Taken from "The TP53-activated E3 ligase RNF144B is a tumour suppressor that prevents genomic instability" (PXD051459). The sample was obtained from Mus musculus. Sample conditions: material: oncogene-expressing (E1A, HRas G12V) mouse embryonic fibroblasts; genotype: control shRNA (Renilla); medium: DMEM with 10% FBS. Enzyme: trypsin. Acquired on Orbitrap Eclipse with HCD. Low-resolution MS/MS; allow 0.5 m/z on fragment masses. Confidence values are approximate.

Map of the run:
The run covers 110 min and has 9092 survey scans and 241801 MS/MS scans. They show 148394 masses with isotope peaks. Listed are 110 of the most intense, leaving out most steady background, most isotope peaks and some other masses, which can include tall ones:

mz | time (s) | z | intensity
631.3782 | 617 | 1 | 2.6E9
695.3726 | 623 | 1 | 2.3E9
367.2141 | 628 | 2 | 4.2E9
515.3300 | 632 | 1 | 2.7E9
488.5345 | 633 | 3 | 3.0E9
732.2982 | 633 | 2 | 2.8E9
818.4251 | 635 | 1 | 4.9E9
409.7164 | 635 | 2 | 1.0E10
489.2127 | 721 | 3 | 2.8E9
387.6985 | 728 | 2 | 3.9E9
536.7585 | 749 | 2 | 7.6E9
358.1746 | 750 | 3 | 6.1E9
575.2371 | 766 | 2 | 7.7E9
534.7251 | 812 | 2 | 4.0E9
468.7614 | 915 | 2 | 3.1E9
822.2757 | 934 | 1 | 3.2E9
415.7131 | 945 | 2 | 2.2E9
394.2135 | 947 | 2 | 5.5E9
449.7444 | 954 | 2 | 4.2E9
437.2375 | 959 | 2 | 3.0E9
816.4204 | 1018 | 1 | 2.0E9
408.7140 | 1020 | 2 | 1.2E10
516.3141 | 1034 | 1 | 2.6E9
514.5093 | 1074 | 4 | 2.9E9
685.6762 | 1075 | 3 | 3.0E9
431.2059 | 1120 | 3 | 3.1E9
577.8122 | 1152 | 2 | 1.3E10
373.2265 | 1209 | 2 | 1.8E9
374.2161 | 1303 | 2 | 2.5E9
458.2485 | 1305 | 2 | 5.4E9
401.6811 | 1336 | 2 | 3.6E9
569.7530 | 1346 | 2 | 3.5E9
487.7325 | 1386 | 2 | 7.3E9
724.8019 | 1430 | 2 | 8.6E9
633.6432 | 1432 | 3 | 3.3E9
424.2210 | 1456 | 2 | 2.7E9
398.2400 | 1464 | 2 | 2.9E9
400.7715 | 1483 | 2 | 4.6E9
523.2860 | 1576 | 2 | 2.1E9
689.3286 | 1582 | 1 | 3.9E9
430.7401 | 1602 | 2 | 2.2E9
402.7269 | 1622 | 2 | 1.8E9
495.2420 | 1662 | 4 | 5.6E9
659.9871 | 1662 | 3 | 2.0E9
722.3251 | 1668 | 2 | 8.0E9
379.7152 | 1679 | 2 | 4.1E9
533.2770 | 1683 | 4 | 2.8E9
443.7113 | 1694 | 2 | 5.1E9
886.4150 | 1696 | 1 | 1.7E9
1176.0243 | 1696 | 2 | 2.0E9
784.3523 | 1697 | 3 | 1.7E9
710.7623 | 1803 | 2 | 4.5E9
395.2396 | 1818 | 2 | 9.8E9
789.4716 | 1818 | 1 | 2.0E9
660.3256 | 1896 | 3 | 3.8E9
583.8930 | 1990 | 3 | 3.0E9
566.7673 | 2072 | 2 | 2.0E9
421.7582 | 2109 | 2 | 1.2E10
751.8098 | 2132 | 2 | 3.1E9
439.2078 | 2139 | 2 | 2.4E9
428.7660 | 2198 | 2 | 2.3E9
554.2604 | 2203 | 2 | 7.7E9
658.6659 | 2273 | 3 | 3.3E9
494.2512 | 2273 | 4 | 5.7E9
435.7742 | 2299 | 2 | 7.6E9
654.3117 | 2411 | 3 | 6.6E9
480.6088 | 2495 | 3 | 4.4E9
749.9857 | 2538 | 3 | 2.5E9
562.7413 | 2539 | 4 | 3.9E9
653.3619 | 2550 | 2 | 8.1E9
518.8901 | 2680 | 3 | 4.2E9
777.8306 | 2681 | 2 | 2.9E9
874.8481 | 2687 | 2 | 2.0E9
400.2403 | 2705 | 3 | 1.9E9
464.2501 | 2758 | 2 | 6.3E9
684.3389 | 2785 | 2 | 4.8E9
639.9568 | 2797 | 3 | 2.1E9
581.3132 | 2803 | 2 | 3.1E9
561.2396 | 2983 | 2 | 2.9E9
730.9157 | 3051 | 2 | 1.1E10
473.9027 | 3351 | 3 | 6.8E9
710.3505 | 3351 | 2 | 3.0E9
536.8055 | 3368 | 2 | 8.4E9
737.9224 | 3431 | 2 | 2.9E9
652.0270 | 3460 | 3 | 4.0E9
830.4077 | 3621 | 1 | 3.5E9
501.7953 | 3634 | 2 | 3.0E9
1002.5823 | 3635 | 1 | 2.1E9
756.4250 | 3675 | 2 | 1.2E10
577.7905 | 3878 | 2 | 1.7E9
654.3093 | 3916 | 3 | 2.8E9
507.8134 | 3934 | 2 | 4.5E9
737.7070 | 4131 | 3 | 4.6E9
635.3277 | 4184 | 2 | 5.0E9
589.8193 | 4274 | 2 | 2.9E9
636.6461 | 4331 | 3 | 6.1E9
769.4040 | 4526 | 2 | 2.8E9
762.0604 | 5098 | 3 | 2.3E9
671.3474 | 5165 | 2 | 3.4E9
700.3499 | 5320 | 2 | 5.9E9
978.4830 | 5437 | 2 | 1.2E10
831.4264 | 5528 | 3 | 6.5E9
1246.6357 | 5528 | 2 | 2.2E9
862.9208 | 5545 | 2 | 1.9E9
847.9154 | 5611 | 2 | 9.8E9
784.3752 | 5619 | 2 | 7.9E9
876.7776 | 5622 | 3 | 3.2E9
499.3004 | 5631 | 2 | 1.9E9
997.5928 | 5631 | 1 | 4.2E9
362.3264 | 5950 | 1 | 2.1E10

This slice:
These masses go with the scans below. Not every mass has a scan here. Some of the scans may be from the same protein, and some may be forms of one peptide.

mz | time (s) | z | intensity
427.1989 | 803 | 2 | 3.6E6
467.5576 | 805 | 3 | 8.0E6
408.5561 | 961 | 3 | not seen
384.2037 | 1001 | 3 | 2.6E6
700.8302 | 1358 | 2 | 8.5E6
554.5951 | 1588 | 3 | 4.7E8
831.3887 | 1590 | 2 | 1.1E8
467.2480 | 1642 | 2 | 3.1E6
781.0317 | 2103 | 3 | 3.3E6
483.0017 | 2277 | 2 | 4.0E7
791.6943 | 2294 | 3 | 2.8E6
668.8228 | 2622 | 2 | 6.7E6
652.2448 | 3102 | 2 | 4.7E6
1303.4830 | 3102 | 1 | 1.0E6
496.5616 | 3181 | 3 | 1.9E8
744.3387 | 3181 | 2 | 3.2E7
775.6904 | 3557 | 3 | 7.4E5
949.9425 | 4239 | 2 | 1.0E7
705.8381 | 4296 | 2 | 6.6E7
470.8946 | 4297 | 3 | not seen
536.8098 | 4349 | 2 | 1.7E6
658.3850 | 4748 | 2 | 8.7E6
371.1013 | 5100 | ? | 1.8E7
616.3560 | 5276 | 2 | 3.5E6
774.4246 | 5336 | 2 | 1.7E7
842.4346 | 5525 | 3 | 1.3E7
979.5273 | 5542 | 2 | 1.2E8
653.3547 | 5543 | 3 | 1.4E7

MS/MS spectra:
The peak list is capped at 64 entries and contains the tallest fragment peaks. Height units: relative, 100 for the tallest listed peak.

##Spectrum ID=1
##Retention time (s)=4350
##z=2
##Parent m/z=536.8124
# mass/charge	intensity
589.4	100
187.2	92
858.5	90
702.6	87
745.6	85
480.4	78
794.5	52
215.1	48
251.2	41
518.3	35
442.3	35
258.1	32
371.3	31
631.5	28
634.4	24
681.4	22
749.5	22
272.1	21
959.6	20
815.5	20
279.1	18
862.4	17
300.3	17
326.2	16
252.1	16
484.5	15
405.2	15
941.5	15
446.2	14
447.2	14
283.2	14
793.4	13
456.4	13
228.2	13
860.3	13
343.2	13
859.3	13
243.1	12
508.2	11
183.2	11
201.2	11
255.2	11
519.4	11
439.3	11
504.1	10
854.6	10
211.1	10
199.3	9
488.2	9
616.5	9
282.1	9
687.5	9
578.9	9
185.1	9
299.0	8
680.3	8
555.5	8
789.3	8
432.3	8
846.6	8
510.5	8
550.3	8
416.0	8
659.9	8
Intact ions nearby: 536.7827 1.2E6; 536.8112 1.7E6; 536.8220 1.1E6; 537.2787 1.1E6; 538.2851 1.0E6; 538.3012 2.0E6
ID: AGELLFAVPR (almost certain)
Protein: N-lysine methyltransferase SETD6 (Setd6, Q9CWY3)
Interpreted peaks: 255.2 (y2-NH3), 258.1 (b3), 272.1 (y2), 343.2 (a4), 371.3 (y3 or b4), 442.3 (y4), 484.5 (b5), 589.4 (y5), 631.5 (b6), 702.6 (y6), 815.5 (y7)

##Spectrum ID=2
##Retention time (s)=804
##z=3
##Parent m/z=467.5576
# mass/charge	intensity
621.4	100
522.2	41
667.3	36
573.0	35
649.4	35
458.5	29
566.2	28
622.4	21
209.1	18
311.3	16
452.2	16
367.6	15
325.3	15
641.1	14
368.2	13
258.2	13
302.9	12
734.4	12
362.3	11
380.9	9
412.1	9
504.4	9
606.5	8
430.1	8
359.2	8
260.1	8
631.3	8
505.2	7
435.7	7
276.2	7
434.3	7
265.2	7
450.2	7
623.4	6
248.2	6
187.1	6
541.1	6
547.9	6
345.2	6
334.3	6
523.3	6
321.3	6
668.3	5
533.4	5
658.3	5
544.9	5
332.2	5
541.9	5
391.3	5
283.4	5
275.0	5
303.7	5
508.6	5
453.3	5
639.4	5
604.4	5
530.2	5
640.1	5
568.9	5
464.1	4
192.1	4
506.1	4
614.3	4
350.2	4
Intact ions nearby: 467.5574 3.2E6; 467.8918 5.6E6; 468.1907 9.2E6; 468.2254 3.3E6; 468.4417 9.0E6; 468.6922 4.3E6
ID: AHGDANTIVC[Carbamidomethyl]NTK (almost certain)
Protein: Galectin-1 (Lgals1, P16045)
Interpreted peaks: 209.1 (b2), 311.3 (y5^2), 325.3 (b7-H2O^2), 362.3 (y3), 367.6 (y6^2), 452.2 (b5), 453.3 (b5 M+1), 522.2 (y4), 523.3 (y4 M+1), 566.2 (b6), 621.4 (y5), 622.4 (y5 M+1), 667.3 (b7), 668.3 (b7 M+1), 734.4 (y6)

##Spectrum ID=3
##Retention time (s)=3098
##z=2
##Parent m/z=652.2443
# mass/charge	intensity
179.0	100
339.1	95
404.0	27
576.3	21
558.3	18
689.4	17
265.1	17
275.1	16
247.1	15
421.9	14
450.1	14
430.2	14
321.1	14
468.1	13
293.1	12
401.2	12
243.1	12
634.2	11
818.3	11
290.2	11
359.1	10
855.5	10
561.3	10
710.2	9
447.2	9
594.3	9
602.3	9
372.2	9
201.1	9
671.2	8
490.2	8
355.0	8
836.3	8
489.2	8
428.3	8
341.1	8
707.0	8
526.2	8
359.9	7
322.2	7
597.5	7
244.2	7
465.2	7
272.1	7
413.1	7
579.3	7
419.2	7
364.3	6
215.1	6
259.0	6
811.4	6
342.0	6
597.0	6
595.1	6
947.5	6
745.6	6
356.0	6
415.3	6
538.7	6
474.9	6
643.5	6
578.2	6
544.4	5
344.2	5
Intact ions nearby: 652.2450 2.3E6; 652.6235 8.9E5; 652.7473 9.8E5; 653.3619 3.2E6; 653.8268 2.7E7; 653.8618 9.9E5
ID: EYEATLEEC[Carbamidomethyl]C[Carbamidomethyl] (almost certain)
Protein: Albumin (ALB, P02769, Bos taurus), a common contaminant
Interpreted peaks: 179.0 (y1), 265.1 (a2), 275.1 (b2-H2O), 293.1 (b2), 321.1 (y2-H2O), 339.1 (y2), 450.1 (y3-H2O), 465.2 (a4), 468.1 (y3), 576.3 (b5-H2O), 594.3 (b5), 597.0 (y4), 710.2 (y5), 811.4 (y6), 818.3 (b7-H2O), 836.3 (b7), 947.5 (b8-H2O)

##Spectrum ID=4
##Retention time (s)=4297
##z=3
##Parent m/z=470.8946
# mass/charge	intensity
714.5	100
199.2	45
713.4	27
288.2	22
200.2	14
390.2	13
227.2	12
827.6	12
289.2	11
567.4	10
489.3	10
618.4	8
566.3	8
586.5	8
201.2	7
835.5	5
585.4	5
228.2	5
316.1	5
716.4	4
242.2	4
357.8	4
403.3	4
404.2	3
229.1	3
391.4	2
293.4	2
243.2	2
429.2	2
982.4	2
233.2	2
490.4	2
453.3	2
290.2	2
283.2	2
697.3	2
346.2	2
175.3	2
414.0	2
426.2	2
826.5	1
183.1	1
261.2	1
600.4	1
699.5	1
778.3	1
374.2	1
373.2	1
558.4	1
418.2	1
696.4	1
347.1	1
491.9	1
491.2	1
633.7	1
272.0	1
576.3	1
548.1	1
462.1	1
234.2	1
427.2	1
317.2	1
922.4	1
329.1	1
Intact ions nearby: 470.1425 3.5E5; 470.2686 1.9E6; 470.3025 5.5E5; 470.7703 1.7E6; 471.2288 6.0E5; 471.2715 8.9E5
ID: SLDLFGC[Carbamidomethyl]EVTNR (almost certain)
Protein: Acidic leucine-rich nuclear phosphoprotein 32 family member B (Anp32b, Q9EST5)
Interpreted peaks: 288.2 (a3), 316.1 (b3), 390.2 (y3), 429.2 (b4), 489.3 (y4), 490.4 (y4 M+1), 618.4 (y5), 835.5 (y7), 982.4 (y8)

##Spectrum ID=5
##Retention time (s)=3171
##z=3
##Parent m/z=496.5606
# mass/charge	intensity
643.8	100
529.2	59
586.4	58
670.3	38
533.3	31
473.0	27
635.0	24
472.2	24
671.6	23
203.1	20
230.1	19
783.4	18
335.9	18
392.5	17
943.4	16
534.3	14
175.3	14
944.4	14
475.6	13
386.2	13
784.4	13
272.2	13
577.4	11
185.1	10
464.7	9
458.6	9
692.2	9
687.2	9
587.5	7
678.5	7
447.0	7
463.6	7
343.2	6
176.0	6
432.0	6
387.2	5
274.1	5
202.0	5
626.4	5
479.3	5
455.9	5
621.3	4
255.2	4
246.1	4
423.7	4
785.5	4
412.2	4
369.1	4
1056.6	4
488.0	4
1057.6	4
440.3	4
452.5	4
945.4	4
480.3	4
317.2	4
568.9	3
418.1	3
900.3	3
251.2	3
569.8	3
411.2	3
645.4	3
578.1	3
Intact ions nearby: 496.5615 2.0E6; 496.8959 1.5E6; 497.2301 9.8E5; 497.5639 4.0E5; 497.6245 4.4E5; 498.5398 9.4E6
ID: DSNN[Deamidated]LC[Carbamidomethyl]LHFNPR (highly likely)
Protein: Galectin-1 (Lgals1, P16045)
Interpreted peaks: 185.1 (b2-H2O), 203.1 (b2), 255.2 (y2-NH3), 272.2 (y2), 317.2 (b3), 335.9 (y5^2), 386.2 (y3), 392.5 (y6^2), 432.0 (b4), 458.6 (y11^3), 472.2 (y7^2), 529.2 (y8^2), 533.3 (y4), 534.3 (y4 M+1), 586.4 (y9^2), 643.8 (y10^2), 670.3 (y5), 687.2 (y11^2 or b6-H2O), 783.4 (y6), 943.4 (y7), 1056.6 (y8)

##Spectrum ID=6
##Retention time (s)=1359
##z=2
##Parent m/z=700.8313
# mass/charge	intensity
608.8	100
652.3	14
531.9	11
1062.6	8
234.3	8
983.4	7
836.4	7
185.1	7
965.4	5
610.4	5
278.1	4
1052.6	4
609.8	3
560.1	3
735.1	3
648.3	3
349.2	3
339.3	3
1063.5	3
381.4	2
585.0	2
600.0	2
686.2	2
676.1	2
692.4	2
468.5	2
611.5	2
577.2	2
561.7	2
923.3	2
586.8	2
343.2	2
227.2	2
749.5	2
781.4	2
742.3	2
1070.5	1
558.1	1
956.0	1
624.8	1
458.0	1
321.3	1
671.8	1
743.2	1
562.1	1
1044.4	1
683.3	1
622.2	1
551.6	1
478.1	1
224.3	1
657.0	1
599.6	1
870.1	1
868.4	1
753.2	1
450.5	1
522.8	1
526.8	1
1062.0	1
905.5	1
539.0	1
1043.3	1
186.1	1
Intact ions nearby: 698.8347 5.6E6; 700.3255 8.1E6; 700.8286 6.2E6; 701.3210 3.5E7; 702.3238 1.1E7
ID: PSPGPETSAVEDSK (almost certain)
Protein: Pleckstrin homology domain-containing family O member 2 (Plekho2, Q8K124)
Interpreted peaks: 185.1 (b2), 234.3 (y2), 339.3 (b4), 349.2 (y3), 531.9 (y10^2), 608.8 (y12^2), 652.3 (y13^2), 836.4 (y8), 965.4 (y9), 1052.6 (b11), 1062.6 (y10), 1063.5 (y10 M+1)

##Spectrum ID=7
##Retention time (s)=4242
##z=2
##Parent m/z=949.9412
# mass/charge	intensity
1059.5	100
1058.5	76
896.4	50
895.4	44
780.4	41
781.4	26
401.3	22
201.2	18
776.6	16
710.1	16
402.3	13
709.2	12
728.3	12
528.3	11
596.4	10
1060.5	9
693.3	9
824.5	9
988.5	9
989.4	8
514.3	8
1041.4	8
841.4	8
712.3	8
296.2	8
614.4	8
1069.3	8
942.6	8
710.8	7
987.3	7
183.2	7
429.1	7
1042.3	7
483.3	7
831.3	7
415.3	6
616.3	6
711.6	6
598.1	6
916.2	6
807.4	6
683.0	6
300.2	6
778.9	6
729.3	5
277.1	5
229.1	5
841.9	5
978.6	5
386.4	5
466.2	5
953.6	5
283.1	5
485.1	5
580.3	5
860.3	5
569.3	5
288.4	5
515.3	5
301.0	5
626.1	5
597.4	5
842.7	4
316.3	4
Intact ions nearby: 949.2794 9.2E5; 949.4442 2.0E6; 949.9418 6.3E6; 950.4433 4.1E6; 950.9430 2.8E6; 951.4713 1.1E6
ID: LSLDGQNIYN[Deamidated]AC[Carbamidomethyl]C[Carbamidomethyl]TLR (highly likely)
Protein: Polypyrimidine tract-binding protein 1 (Ptbp1, P17225)
Interpreted peaks: 183.2 (b2-H2O), 201.2 (b2), 296.2 (b3-H2O), 401.3 (a4), 596.4 (b6-H2O), 614.4 (b6), 709.2 (y5), 728.3 (b7), 729.3 (b7 M+1), 780.4 (y6), 781.4 (y6 M+1), 824.5 (b8-NH3), 841.4 (b8), 895.4 (y7), 1041.4 (y8-NH3), 1042.3 (y8-NH3 M+1), 1058.5 (y8)

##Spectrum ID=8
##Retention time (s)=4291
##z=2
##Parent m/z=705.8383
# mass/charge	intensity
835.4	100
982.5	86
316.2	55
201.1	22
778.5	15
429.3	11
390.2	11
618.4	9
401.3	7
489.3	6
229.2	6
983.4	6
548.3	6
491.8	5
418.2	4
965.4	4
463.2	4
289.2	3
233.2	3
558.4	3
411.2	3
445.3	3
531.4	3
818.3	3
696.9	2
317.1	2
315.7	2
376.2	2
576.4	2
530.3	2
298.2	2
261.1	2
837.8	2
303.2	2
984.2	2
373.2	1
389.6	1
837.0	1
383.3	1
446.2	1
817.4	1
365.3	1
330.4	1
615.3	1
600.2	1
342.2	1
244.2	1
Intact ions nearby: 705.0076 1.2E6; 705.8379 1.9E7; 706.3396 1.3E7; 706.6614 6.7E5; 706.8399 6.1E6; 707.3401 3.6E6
The same neutral mass as scan 4, in a different charge state and at about the same time. Shared peaks include scan 4's b3, b4, y3, y4, y5, y7 and y8.
ID: SLDLFGC[Carbamidomethyl]EVTNR (almost certain)
Protein: Acidic leucine-rich nuclear phosphoprotein 32 family member B (Anp32b, Q9EST5)
Interpreted peaks: 201.1 (b2), 289.2 (y2), 316.2 (b3), 390.2 (y3), 401.3 (a4), 411.2 (b4-H2O), 418.2 (y7^2), 429.3 (b4), 489.3 (y4), 491.8 (y8^2), 558.4 (b5-H2O), 576.4 (b5), 618.4 (y5), 696.9 (precursor-H2O^2), 778.5 (y6), 818.3 (y7-NH3), 835.4 (y7), 965.4 (y8-NH3), 982.5 (y8), 983.4 (y8 M+1)

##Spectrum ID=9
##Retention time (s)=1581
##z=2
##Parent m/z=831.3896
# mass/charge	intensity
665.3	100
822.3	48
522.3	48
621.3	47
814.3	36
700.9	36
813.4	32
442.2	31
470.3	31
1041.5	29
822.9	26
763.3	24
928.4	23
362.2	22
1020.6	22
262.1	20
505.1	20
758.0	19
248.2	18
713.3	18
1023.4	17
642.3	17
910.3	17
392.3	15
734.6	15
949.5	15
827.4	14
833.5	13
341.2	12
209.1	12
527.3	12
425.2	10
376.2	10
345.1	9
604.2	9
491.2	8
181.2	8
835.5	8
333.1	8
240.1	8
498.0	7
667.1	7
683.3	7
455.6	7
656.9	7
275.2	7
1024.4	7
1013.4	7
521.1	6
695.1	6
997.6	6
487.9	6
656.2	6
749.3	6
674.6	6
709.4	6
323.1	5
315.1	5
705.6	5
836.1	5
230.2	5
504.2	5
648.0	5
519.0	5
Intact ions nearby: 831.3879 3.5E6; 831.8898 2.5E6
Against scan 2, this peptide measures about 261.11 Da heavier. The peaks in common include scan 2's y3, y4 and y5. Shifted by that mass: that scan's b2 to 470.3 (b4 here), b5 to 713.3 (b7 here), b6 to 827.4 (b8 here), b7 to 928.4 (b9 here).
ID: FNAHGDANTIVC[Carbamidomethyl]NTK (almost certain)
Protein: Galectin-1 (Lgals1, P16045)
Interpreted peaks: 230.2 (y2-H2O), 248.2 (y2), 262.1 (b2), 315.1 (b3-H2O), 333.1 (b3), 345.1 (y3-NH3), 362.2 (y3), 442.2 (a4), 470.3 (b4), 504.2 (y4-H2O), 505.1 (y4-NH3), 522.3 (y4), 527.3 (b5), 604.2 (y5-NH3), 621.3 (y5), 642.3 (b6), 665.3 (y12^2), 700.9 (y13^2), 713.3 (b7), 758.0 (y14^2), 822.3 (precursor-H2O^2), 827.4 (b8), 835.5 (y7), 928.4 (b9), 949.5 (y8), 1013.4 (a10), 1020.6 (y9), 1023.4 (b10-H2O), 1041.5 (b10)

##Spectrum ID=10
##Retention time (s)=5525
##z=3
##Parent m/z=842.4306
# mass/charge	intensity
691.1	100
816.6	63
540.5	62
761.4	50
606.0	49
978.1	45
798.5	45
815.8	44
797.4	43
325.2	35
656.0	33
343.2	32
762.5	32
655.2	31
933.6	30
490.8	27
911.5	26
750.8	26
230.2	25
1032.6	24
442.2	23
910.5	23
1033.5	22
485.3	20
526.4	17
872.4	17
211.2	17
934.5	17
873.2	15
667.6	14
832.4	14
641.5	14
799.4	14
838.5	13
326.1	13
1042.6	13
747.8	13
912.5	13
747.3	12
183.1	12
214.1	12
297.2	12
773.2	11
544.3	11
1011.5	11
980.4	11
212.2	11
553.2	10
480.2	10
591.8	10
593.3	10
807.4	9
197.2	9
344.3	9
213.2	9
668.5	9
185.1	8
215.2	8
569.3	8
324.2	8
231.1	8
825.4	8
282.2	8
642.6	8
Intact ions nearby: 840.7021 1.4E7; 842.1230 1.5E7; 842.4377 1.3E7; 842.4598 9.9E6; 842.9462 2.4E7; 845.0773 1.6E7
ID: GDLSGHFEHVMVALVTAPALFDAK (highly likely)
Protein: Annexin A3 (Anxa3, O35639)
Interpreted peaks: 297.2 (y5^2), 480.2 (y4), 490.8 (b9^2), 540.5 (b10^2), 593.3 (y5), 606.0 (b11^2), 655.2 (b12^2), 691.1 (b13^2), 747.3 (b14^2), 761.4 (y7), 762.5 (y7 M+1), 825.4 (b8-H2O), 832.4 (y8), 838.5 (b16-H2O^2), 933.6 (y9), 934.5 (y9 M+1), 980.4 (b9), 1032.6 (y10)

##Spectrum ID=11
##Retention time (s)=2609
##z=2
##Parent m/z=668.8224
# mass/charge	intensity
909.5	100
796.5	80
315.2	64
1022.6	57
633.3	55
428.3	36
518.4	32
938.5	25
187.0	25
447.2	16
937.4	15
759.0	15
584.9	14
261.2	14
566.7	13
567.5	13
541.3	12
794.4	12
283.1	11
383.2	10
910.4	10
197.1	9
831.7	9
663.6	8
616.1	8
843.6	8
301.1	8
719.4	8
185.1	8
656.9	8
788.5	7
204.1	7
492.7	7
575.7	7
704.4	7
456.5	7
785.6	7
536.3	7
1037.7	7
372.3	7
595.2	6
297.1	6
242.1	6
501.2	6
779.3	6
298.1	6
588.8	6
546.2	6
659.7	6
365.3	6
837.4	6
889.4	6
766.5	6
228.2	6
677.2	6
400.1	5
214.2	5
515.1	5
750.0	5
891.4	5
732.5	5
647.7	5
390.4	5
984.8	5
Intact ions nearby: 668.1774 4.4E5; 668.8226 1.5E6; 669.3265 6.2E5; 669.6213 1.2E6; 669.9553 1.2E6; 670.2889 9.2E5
ID: DAQILYN[Deamidated]AGENK (almost certain)
Protein: Annexin A3 (Anxa3, O35639)
Interpreted peaks: 187.0 (b2), 261.2 (y2), 297.1 (b3-H2O), 315.2 (b3), 372.3 (y3-H2O), 400.1 (a4), 428.3 (b4), 447.2 (y4), 501.2 (y5-NH3), 518.4 (y5), 541.3 (b5), 633.3 (y6), 704.4 (b6), 779.3 (y7-NH3), 796.5 (y7), 891.4 (y8-H2O), 909.5 (y8), 910.4 (y8 M+1), 1022.6 (y9)

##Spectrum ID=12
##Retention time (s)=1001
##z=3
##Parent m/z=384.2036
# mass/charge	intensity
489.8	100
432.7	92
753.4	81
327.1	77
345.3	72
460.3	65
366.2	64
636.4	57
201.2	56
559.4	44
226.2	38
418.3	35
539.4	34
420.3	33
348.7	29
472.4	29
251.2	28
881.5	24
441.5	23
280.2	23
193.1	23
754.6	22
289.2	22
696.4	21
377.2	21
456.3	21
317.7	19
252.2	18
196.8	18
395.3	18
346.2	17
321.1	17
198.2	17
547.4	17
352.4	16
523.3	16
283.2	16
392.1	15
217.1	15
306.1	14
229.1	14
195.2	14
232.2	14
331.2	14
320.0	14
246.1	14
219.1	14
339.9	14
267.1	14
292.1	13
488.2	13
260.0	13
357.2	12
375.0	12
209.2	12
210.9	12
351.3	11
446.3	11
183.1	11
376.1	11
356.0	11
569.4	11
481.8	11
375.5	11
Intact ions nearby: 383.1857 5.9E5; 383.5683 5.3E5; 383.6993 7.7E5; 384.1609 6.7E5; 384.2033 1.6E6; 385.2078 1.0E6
ID: TAPQGHVDLGR (almost certain)
Protein: Farnesyl pyrophosphate synthase (Fdps, Q920E5)
Interpreted peaks: 232.2 (y2), 280.2 (y5^2), 327.1 (y9^3), 345.3 (y3), 348.7 (y6^2), 377.2 (y7^2), 441.5 (y8^2), 460.3 (y4), 489.8 (y9^2), 559.4 (y5), 696.4 (y6), 753.4 (y7), 881.5 (y8)

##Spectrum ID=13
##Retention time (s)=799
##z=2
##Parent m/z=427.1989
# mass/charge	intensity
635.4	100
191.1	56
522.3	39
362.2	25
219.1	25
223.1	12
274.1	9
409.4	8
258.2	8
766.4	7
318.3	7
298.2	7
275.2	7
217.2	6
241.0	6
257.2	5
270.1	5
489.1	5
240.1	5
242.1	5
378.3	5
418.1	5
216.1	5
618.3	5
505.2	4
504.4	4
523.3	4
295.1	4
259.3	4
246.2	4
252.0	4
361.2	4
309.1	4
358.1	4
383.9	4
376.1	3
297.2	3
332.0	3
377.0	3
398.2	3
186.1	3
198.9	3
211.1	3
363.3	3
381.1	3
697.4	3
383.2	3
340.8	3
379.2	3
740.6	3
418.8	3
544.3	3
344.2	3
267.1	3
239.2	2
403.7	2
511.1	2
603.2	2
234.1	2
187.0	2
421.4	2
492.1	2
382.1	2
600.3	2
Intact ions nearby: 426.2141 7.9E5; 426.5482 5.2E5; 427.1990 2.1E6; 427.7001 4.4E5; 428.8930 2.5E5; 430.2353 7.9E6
ID: SMLC[Carbamidomethyl]SQK (almost certain)
Protein: DNA repair protein RAD50 (Rad50, P70388)
Interpreted peaks: 191.1 (a2), 219.1 (b2), 275.2 (y2), 362.2 (y3), 363.3 (y3 M+1), 505.2 (y4-NH3), 522.3 (y4), 523.3 (y4 M+1), 618.3 (y5-NH3), 635.4 (y5), 766.4 (y6)

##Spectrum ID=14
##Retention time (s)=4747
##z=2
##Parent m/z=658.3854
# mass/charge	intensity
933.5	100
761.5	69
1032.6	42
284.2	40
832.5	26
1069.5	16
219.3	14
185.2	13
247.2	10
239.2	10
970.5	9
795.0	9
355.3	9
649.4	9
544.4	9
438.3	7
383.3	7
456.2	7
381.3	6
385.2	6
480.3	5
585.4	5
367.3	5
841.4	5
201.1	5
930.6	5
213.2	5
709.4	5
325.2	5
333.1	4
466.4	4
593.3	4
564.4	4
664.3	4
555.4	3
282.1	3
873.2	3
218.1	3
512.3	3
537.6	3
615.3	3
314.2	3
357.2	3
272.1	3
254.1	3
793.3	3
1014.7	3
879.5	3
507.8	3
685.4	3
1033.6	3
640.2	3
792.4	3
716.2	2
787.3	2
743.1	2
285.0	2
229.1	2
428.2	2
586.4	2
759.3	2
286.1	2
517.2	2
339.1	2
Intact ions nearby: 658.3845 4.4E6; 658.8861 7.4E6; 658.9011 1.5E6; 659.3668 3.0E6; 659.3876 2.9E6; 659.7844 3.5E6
Relative to scan 10, the neutral mass is about 1209.51 Da lighter. Recurring here: scan 10's y4, y5, y7, y8, y9 and y10.
ID: VALVTAPALFDAK (almost certain)
Protein: Annexin A3 (Anxa3, O35639)
Interpreted peaks: 201.1 (y2-NH3), 218.1 (y2), 284.2 (b3), 333.1 (y3), 355.3 (a4), 381.3 (y7^2), 383.3 (b4), 466.4 (b5-H2O), 480.3 (y4), 555.4 (b6), 593.3 (y5), 649.4 (precursor-H2O^2), 664.3 (y6), 761.5 (y7), 832.5 (y8), 933.5 (y9), 1014.7 (y10-H2O), 1032.6 (y10), 1033.6 (y10 M+1)

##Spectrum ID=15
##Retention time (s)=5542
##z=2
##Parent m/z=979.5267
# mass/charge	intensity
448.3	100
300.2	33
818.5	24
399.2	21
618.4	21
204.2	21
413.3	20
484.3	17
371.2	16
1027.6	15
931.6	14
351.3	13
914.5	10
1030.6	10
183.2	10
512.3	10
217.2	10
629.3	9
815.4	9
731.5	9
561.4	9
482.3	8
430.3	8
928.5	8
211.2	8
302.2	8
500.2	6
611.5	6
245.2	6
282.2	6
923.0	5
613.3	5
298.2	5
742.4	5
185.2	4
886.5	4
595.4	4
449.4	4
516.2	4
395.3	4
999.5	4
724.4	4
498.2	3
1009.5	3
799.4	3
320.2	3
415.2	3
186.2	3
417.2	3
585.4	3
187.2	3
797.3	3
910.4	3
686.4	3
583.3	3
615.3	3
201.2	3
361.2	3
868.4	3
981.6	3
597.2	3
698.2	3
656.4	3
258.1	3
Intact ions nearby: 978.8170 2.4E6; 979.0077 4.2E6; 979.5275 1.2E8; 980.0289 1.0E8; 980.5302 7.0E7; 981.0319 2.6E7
ID: LPSDVTEGEVISLGLPFGK (almost certain)
Protein: Polypyrimidine tract-binding protein 1 (Ptbp1, P17225)
Interpreted peaks: 183.2 (a2), 204.2 (y2), 211.2 (b2), 298.2 (b3), 351.3 (y3), 395.3 (b4-H2O), 413.3 (b4), 430.3 (y4-H2O), 448.3 (y4), 449.4 (y4 M+1), 484.3 (a5), 512.3 (b5), 561.4 (y5), 585.4 (a6), 595.4 (b6-H2O), 613.3 (b6), 618.4 (y6), 724.4 (b7-H2O), 731.5 (y7), 742.4 (b7), 799.4 (b8), 818.5 (y8), 910.4 (b9-H2O), 923.0 (y18^2), 928.5 (b9), 931.6 (y9), 999.5 (a10), 1009.5 (b10-H2O), 1027.6 (b10), 1030.6 (y10)

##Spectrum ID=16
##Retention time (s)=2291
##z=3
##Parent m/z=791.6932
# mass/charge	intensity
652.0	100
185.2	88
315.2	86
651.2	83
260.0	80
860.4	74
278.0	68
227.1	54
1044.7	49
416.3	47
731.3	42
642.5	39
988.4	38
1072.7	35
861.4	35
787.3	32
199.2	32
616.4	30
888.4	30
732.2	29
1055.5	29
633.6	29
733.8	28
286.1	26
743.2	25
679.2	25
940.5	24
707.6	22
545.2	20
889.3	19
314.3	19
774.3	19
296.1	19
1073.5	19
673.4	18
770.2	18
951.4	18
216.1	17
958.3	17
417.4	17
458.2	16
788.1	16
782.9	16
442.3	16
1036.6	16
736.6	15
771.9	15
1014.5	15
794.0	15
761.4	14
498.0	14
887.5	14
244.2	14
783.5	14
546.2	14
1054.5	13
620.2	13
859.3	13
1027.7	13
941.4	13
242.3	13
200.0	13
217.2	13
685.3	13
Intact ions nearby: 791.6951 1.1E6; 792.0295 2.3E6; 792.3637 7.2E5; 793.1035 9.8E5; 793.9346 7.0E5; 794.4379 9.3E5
ID: ALTPDSASSGANPESQEDAETPAK (almost certain)
Protein: Pleckstrin homology domain-containing family O member 2 (Plekho2, Q8K124)
Interpreted peaks: 185.2 (b2), 286.1 (b3), 315.2 (y3), 416.3 (y4), 417.4 (y4 M+1), 545.2 (y5), 616.4 (y6), 651.2 (y12^2), 731.3 (y7), 860.4 (y8), 861.4 (y8 M+1), 887.5 (b10), 940.5 (b11-H2O), 941.4 (b11-H2O M+1), 958.3 (b11), 988.4 (y9), 1044.7 (y21^2), 1054.5 (b12-H2O), 1072.7 (b12), 1073.5 (b12 M+1)

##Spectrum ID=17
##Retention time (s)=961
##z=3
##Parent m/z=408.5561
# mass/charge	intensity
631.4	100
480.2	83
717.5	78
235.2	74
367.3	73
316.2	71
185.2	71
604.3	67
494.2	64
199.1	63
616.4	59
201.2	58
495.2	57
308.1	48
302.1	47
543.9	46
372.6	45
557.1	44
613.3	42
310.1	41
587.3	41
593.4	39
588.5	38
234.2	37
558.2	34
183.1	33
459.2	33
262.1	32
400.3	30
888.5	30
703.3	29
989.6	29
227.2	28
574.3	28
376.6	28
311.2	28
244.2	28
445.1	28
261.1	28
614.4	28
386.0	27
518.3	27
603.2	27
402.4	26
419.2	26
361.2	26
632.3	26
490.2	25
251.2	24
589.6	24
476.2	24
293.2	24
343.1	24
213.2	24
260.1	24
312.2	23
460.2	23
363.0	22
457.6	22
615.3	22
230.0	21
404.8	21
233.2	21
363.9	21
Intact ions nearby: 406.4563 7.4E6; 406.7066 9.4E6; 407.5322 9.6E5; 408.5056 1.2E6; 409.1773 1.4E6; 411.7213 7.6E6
ID: HPTTGHILGYK (almost certain)
Protein: Superkiller complex protein 2 (Skic2, Q6NZR5)
Interpreted peaks: 235.2 (b2), 293.2 (y2-NH3), 308.1 (a3), 310.1 (y2), 316.2 (b6^2), 363.0 (y10^3), 367.3 (y3), 372.6 (b7^2), 419.2 (b4-H2O), 445.1 (y8^2), 476.2 (b5-H2O), 480.2 (y4), 494.2 (b5), 543.9 (y10^2), 593.4 (y5), 631.4 (b6), 632.3 (b6 M+1), 888.5 (y8), 989.6 (y9)

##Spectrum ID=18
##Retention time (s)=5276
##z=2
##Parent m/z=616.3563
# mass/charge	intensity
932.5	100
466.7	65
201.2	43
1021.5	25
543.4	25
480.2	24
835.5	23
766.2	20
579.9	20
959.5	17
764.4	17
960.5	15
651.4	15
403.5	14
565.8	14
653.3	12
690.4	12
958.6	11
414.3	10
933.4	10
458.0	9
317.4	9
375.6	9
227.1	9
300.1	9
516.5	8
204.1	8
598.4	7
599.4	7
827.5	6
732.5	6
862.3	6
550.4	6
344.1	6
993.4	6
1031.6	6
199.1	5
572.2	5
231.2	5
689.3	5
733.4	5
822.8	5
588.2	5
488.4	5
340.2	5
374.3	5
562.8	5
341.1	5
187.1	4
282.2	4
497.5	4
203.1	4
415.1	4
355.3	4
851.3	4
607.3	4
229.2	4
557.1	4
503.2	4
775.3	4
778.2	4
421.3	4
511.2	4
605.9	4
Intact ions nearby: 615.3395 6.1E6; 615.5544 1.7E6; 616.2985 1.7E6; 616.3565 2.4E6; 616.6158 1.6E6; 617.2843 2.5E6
ID: SLVPALTEFVR (almost certain)
Protein: Protein CutA (Cuta, Q9CQ89)
Interpreted peaks: 201.2 (b2), 282.2 (b3-H2O), 300.1 (b3), 317.4 (y5-H2O^2), 421.3 (y3), 458.0 (y8-H2O^2), 466.7 (y8^2), 550.4 (y4), 651.4 (y5), 764.4 (y6), 835.5 (y7), 932.5 (y8), 933.4 (y8 M+1), 958.6 (b9), 1031.6 (y9)

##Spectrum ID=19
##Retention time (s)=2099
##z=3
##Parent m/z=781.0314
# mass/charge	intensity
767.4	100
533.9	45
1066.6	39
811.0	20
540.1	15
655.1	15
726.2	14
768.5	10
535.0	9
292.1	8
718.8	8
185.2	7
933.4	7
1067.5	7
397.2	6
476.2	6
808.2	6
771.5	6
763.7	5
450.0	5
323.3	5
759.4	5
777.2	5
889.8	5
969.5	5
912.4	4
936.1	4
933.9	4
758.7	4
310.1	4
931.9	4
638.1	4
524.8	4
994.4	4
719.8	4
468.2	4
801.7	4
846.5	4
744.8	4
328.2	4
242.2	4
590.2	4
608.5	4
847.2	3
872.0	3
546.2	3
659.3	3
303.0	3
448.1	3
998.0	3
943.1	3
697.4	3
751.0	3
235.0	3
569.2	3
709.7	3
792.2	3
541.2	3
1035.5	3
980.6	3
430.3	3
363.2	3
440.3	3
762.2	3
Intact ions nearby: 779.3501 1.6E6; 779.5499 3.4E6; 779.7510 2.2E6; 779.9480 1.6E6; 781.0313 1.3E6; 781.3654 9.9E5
ID: IAYQSSASPPDSAPGSVAN[Deamidated]GHGGGR (highly likely)
Protein: Ubiquitin-associated protein 2 (Ubap2, Q91VX2)
Interpreted peaks: 185.2 (b2), 476.2 (b4), 533.9 (y12^2), 540.1 (y6), 541.2 (y6 M+1), 546.2 (b5-NH3), 569.2 (y13^2), 655.1 (y7), 718.8 (y16^2), 726.2 (y8), 767.4 (y17^2), 811.0 (y18^2), 846.5 (y19^2), 889.8 (y20^2), 912.4 (y10), 933.4 (y21^2), 969.5 (y11), 1066.6 (y12), 1067.5 (y12 M+1)

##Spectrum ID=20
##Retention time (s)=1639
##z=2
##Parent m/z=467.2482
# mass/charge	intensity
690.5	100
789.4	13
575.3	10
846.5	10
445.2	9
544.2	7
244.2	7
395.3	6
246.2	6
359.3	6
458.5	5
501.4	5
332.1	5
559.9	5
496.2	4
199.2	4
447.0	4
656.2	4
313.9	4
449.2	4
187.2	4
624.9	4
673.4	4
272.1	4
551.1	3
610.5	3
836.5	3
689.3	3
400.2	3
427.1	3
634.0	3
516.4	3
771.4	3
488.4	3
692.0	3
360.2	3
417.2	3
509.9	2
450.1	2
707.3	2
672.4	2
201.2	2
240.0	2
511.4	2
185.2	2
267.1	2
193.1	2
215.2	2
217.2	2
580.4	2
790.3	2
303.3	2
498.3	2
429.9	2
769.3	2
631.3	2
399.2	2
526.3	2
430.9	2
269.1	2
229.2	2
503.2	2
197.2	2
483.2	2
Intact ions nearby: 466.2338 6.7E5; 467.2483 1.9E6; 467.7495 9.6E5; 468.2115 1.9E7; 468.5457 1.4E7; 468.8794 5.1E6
ID: SGVN[Deamidated]SELVK (almost certain)
Protein: Protein DEK (Dek, Q7TNV0)
Interpreted peaks: 244.2 (b3), 246.2 (y2), 359.3 (y3), 488.4 (y4), 575.3 (b6 or y5), 672.4 (y6-H2O), 673.4 (y6-NH3), 690.5 (y6), 789.4 (y7), 790.3 (y7 M+1), 846.5 (y8)

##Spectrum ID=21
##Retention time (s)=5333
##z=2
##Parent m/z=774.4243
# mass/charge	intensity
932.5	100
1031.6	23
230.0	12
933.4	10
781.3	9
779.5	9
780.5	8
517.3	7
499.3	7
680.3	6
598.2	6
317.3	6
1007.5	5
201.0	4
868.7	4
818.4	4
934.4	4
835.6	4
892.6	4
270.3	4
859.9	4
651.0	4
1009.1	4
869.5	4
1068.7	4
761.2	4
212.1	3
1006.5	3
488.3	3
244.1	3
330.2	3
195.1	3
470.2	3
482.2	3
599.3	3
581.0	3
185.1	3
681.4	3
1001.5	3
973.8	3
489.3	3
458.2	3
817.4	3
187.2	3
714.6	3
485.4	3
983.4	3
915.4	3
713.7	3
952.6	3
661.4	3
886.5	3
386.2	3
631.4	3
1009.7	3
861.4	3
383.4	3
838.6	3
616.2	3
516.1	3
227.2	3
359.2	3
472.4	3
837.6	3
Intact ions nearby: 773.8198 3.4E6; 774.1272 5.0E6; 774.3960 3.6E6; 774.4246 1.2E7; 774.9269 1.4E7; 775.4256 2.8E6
Relative to scan 18, the neutral mass is about 316.14 Da heavier. Shared peaks include scan 18's y7, y8 and y9. Shifted by that mass: scan 18's b2 to 517.3 (b5 here).
ID: TQSSLVPALTEFVR (highly likely)
Protein: Protein CutA (Cuta, Q9CQ89)
Interpreted peaks: 212.1 (b2-H2O), 230.0 (b2), 317.3 (b3), 386.2 (b4-H2O), 499.3 (b5-H2O), 517.3 (b5), 598.2 (b6-H2O), 817.4 (y7-H2O), 818.4 (y7-NH3), 835.6 (y7), 932.5 (y8), 933.4 (y8 M+1), 1031.6 (y9)

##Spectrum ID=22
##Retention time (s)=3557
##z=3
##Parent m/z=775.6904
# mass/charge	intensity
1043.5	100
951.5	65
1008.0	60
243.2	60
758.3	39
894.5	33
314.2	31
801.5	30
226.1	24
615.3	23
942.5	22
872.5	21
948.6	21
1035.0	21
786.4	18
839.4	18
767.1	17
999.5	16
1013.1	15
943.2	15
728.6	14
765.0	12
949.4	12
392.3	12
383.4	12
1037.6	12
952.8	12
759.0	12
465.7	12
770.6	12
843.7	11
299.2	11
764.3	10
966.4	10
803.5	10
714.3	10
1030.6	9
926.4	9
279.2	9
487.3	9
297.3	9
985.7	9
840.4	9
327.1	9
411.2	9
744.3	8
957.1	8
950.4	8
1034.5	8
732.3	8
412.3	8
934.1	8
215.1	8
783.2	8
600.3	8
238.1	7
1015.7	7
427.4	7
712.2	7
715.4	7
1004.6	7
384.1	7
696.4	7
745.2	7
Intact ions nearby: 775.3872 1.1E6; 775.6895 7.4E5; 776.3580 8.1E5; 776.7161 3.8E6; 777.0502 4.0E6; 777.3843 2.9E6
ID: RALASNTSFFSGC[Carbamidomethyl]SPIQEESH (highly likely)
Protein: Chromosome-associated kinesin KIF4 (Kif4, P33174)
Interpreted peaks: 243.2 (y2), 696.4 (b7-H2O), 714.3 (b7), 744.3 (b14^2), 801.5 (b8), 839.4 (y7), 840.4 (y7 M+1), 926.4 (y8), 948.6 (b9), 949.4 (b9 M+1)

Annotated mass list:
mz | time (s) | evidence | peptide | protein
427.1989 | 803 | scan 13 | SMLC[Carbamidomethyl]SQK | Rad50
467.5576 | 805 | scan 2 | AHGDANTIVC[Carbamidomethyl]NTK | Lgals1
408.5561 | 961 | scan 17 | HPTTGHILGYK | Skic2
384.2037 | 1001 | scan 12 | TAPQGHVDLGR | Fdps
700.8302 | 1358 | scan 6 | PSPGPETSAVEDSK | Plekho2
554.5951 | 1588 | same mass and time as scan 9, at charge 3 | FNAHGDANTIVC[Carbamidomethyl]NTK | Lgals1
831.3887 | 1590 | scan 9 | FNAHGDANTIVC[Carbamidomethyl]NTK | Lgals1
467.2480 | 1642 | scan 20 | SGVN[Deamidated]SELVK | Dek
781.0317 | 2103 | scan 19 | IAYQSSASPPDSAPGSVAN[Deamidated]GHGGGR | Ubap2
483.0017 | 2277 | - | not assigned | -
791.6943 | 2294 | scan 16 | ALTPDSASSGANPESQEDAETPAK | Plekho2
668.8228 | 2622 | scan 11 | DAQILYN[Deamidated]AGENK | Anxa3
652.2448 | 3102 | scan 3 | EYEATLEEC[Carbamidomethyl]C[Carbamidomethyl] | ALB of Bos taurus, a contaminant
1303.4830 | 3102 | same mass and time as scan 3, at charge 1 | EYEATLEEC[Carbamidomethyl]C[Carbamidomethyl] | ALB of Bos taurus, a contaminant
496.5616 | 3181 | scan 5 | DSNN[Deamidated]LC[Carbamidomethyl]LHFNPR | Lgals1
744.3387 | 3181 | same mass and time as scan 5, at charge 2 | DSNN[Deamidated]LC[Carbamidomethyl]LHFNPR | Lgals1
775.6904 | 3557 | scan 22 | RALASNTSFFSGC[Carbamidomethyl]SPIQEESH | Kif4
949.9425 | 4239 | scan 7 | LSLDGQNIYN[Deamidated]AC[Carbamidomethyl]C[Carbamidomethyl]TLR | Ptbp1
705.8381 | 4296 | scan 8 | SLDLFGC[Carbamidomethyl]EVTNR | Anp32b
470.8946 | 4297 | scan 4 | SLDLFGC[Carbamidomethyl]EVTNR | Anp32b
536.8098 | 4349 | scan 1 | AGELLFAVPR | Setd6
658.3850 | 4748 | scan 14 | VALVTAPALFDAK | Anxa3
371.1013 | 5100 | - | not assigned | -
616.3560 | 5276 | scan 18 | SLVPALTEFVR | Cuta
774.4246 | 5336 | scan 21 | TQSSLVPALTEFVR | Cuta
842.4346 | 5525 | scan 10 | GDLSGHFEHVMVALVTAPALFDAK | Anxa3
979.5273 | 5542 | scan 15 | LPSDVTEGEVISLGLPFGK | Ptbp1
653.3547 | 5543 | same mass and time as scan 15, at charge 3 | LPSDVTEGEVISLGLPFGK | Ptbp1

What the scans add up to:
- Scans 2, 5 and 9: 3 peptides of Galectin-1 (Lgals1, P16045). These scans cover residues 38-64 of its 135 residues.
- Scans 6 and 16: 2 peptides of Pleckstrin homology domain-containing family O member 2 (Plekho2, Q8K124). These scans cover residues 210-223 and 231-254 of its 495 residues.
- Scans 7 and 15: 2 peptides of Polypyrimidine tract-binding protein 1 (Ptbp1, P17225). These scans cover residues 65-83 and 238-253 of its 555 residues.
- Scans 10, 11 and 14: 3 peptides of Annexin A3 (Anxa3, O35639). These scans cover residues 74-97 and 178-189 of its 323 residues.
- Scans 18 and 21: 2 peptides of Protein CutA (Cuta, Q9CQ89). These scans cover residues 123-136 of its 177 residues.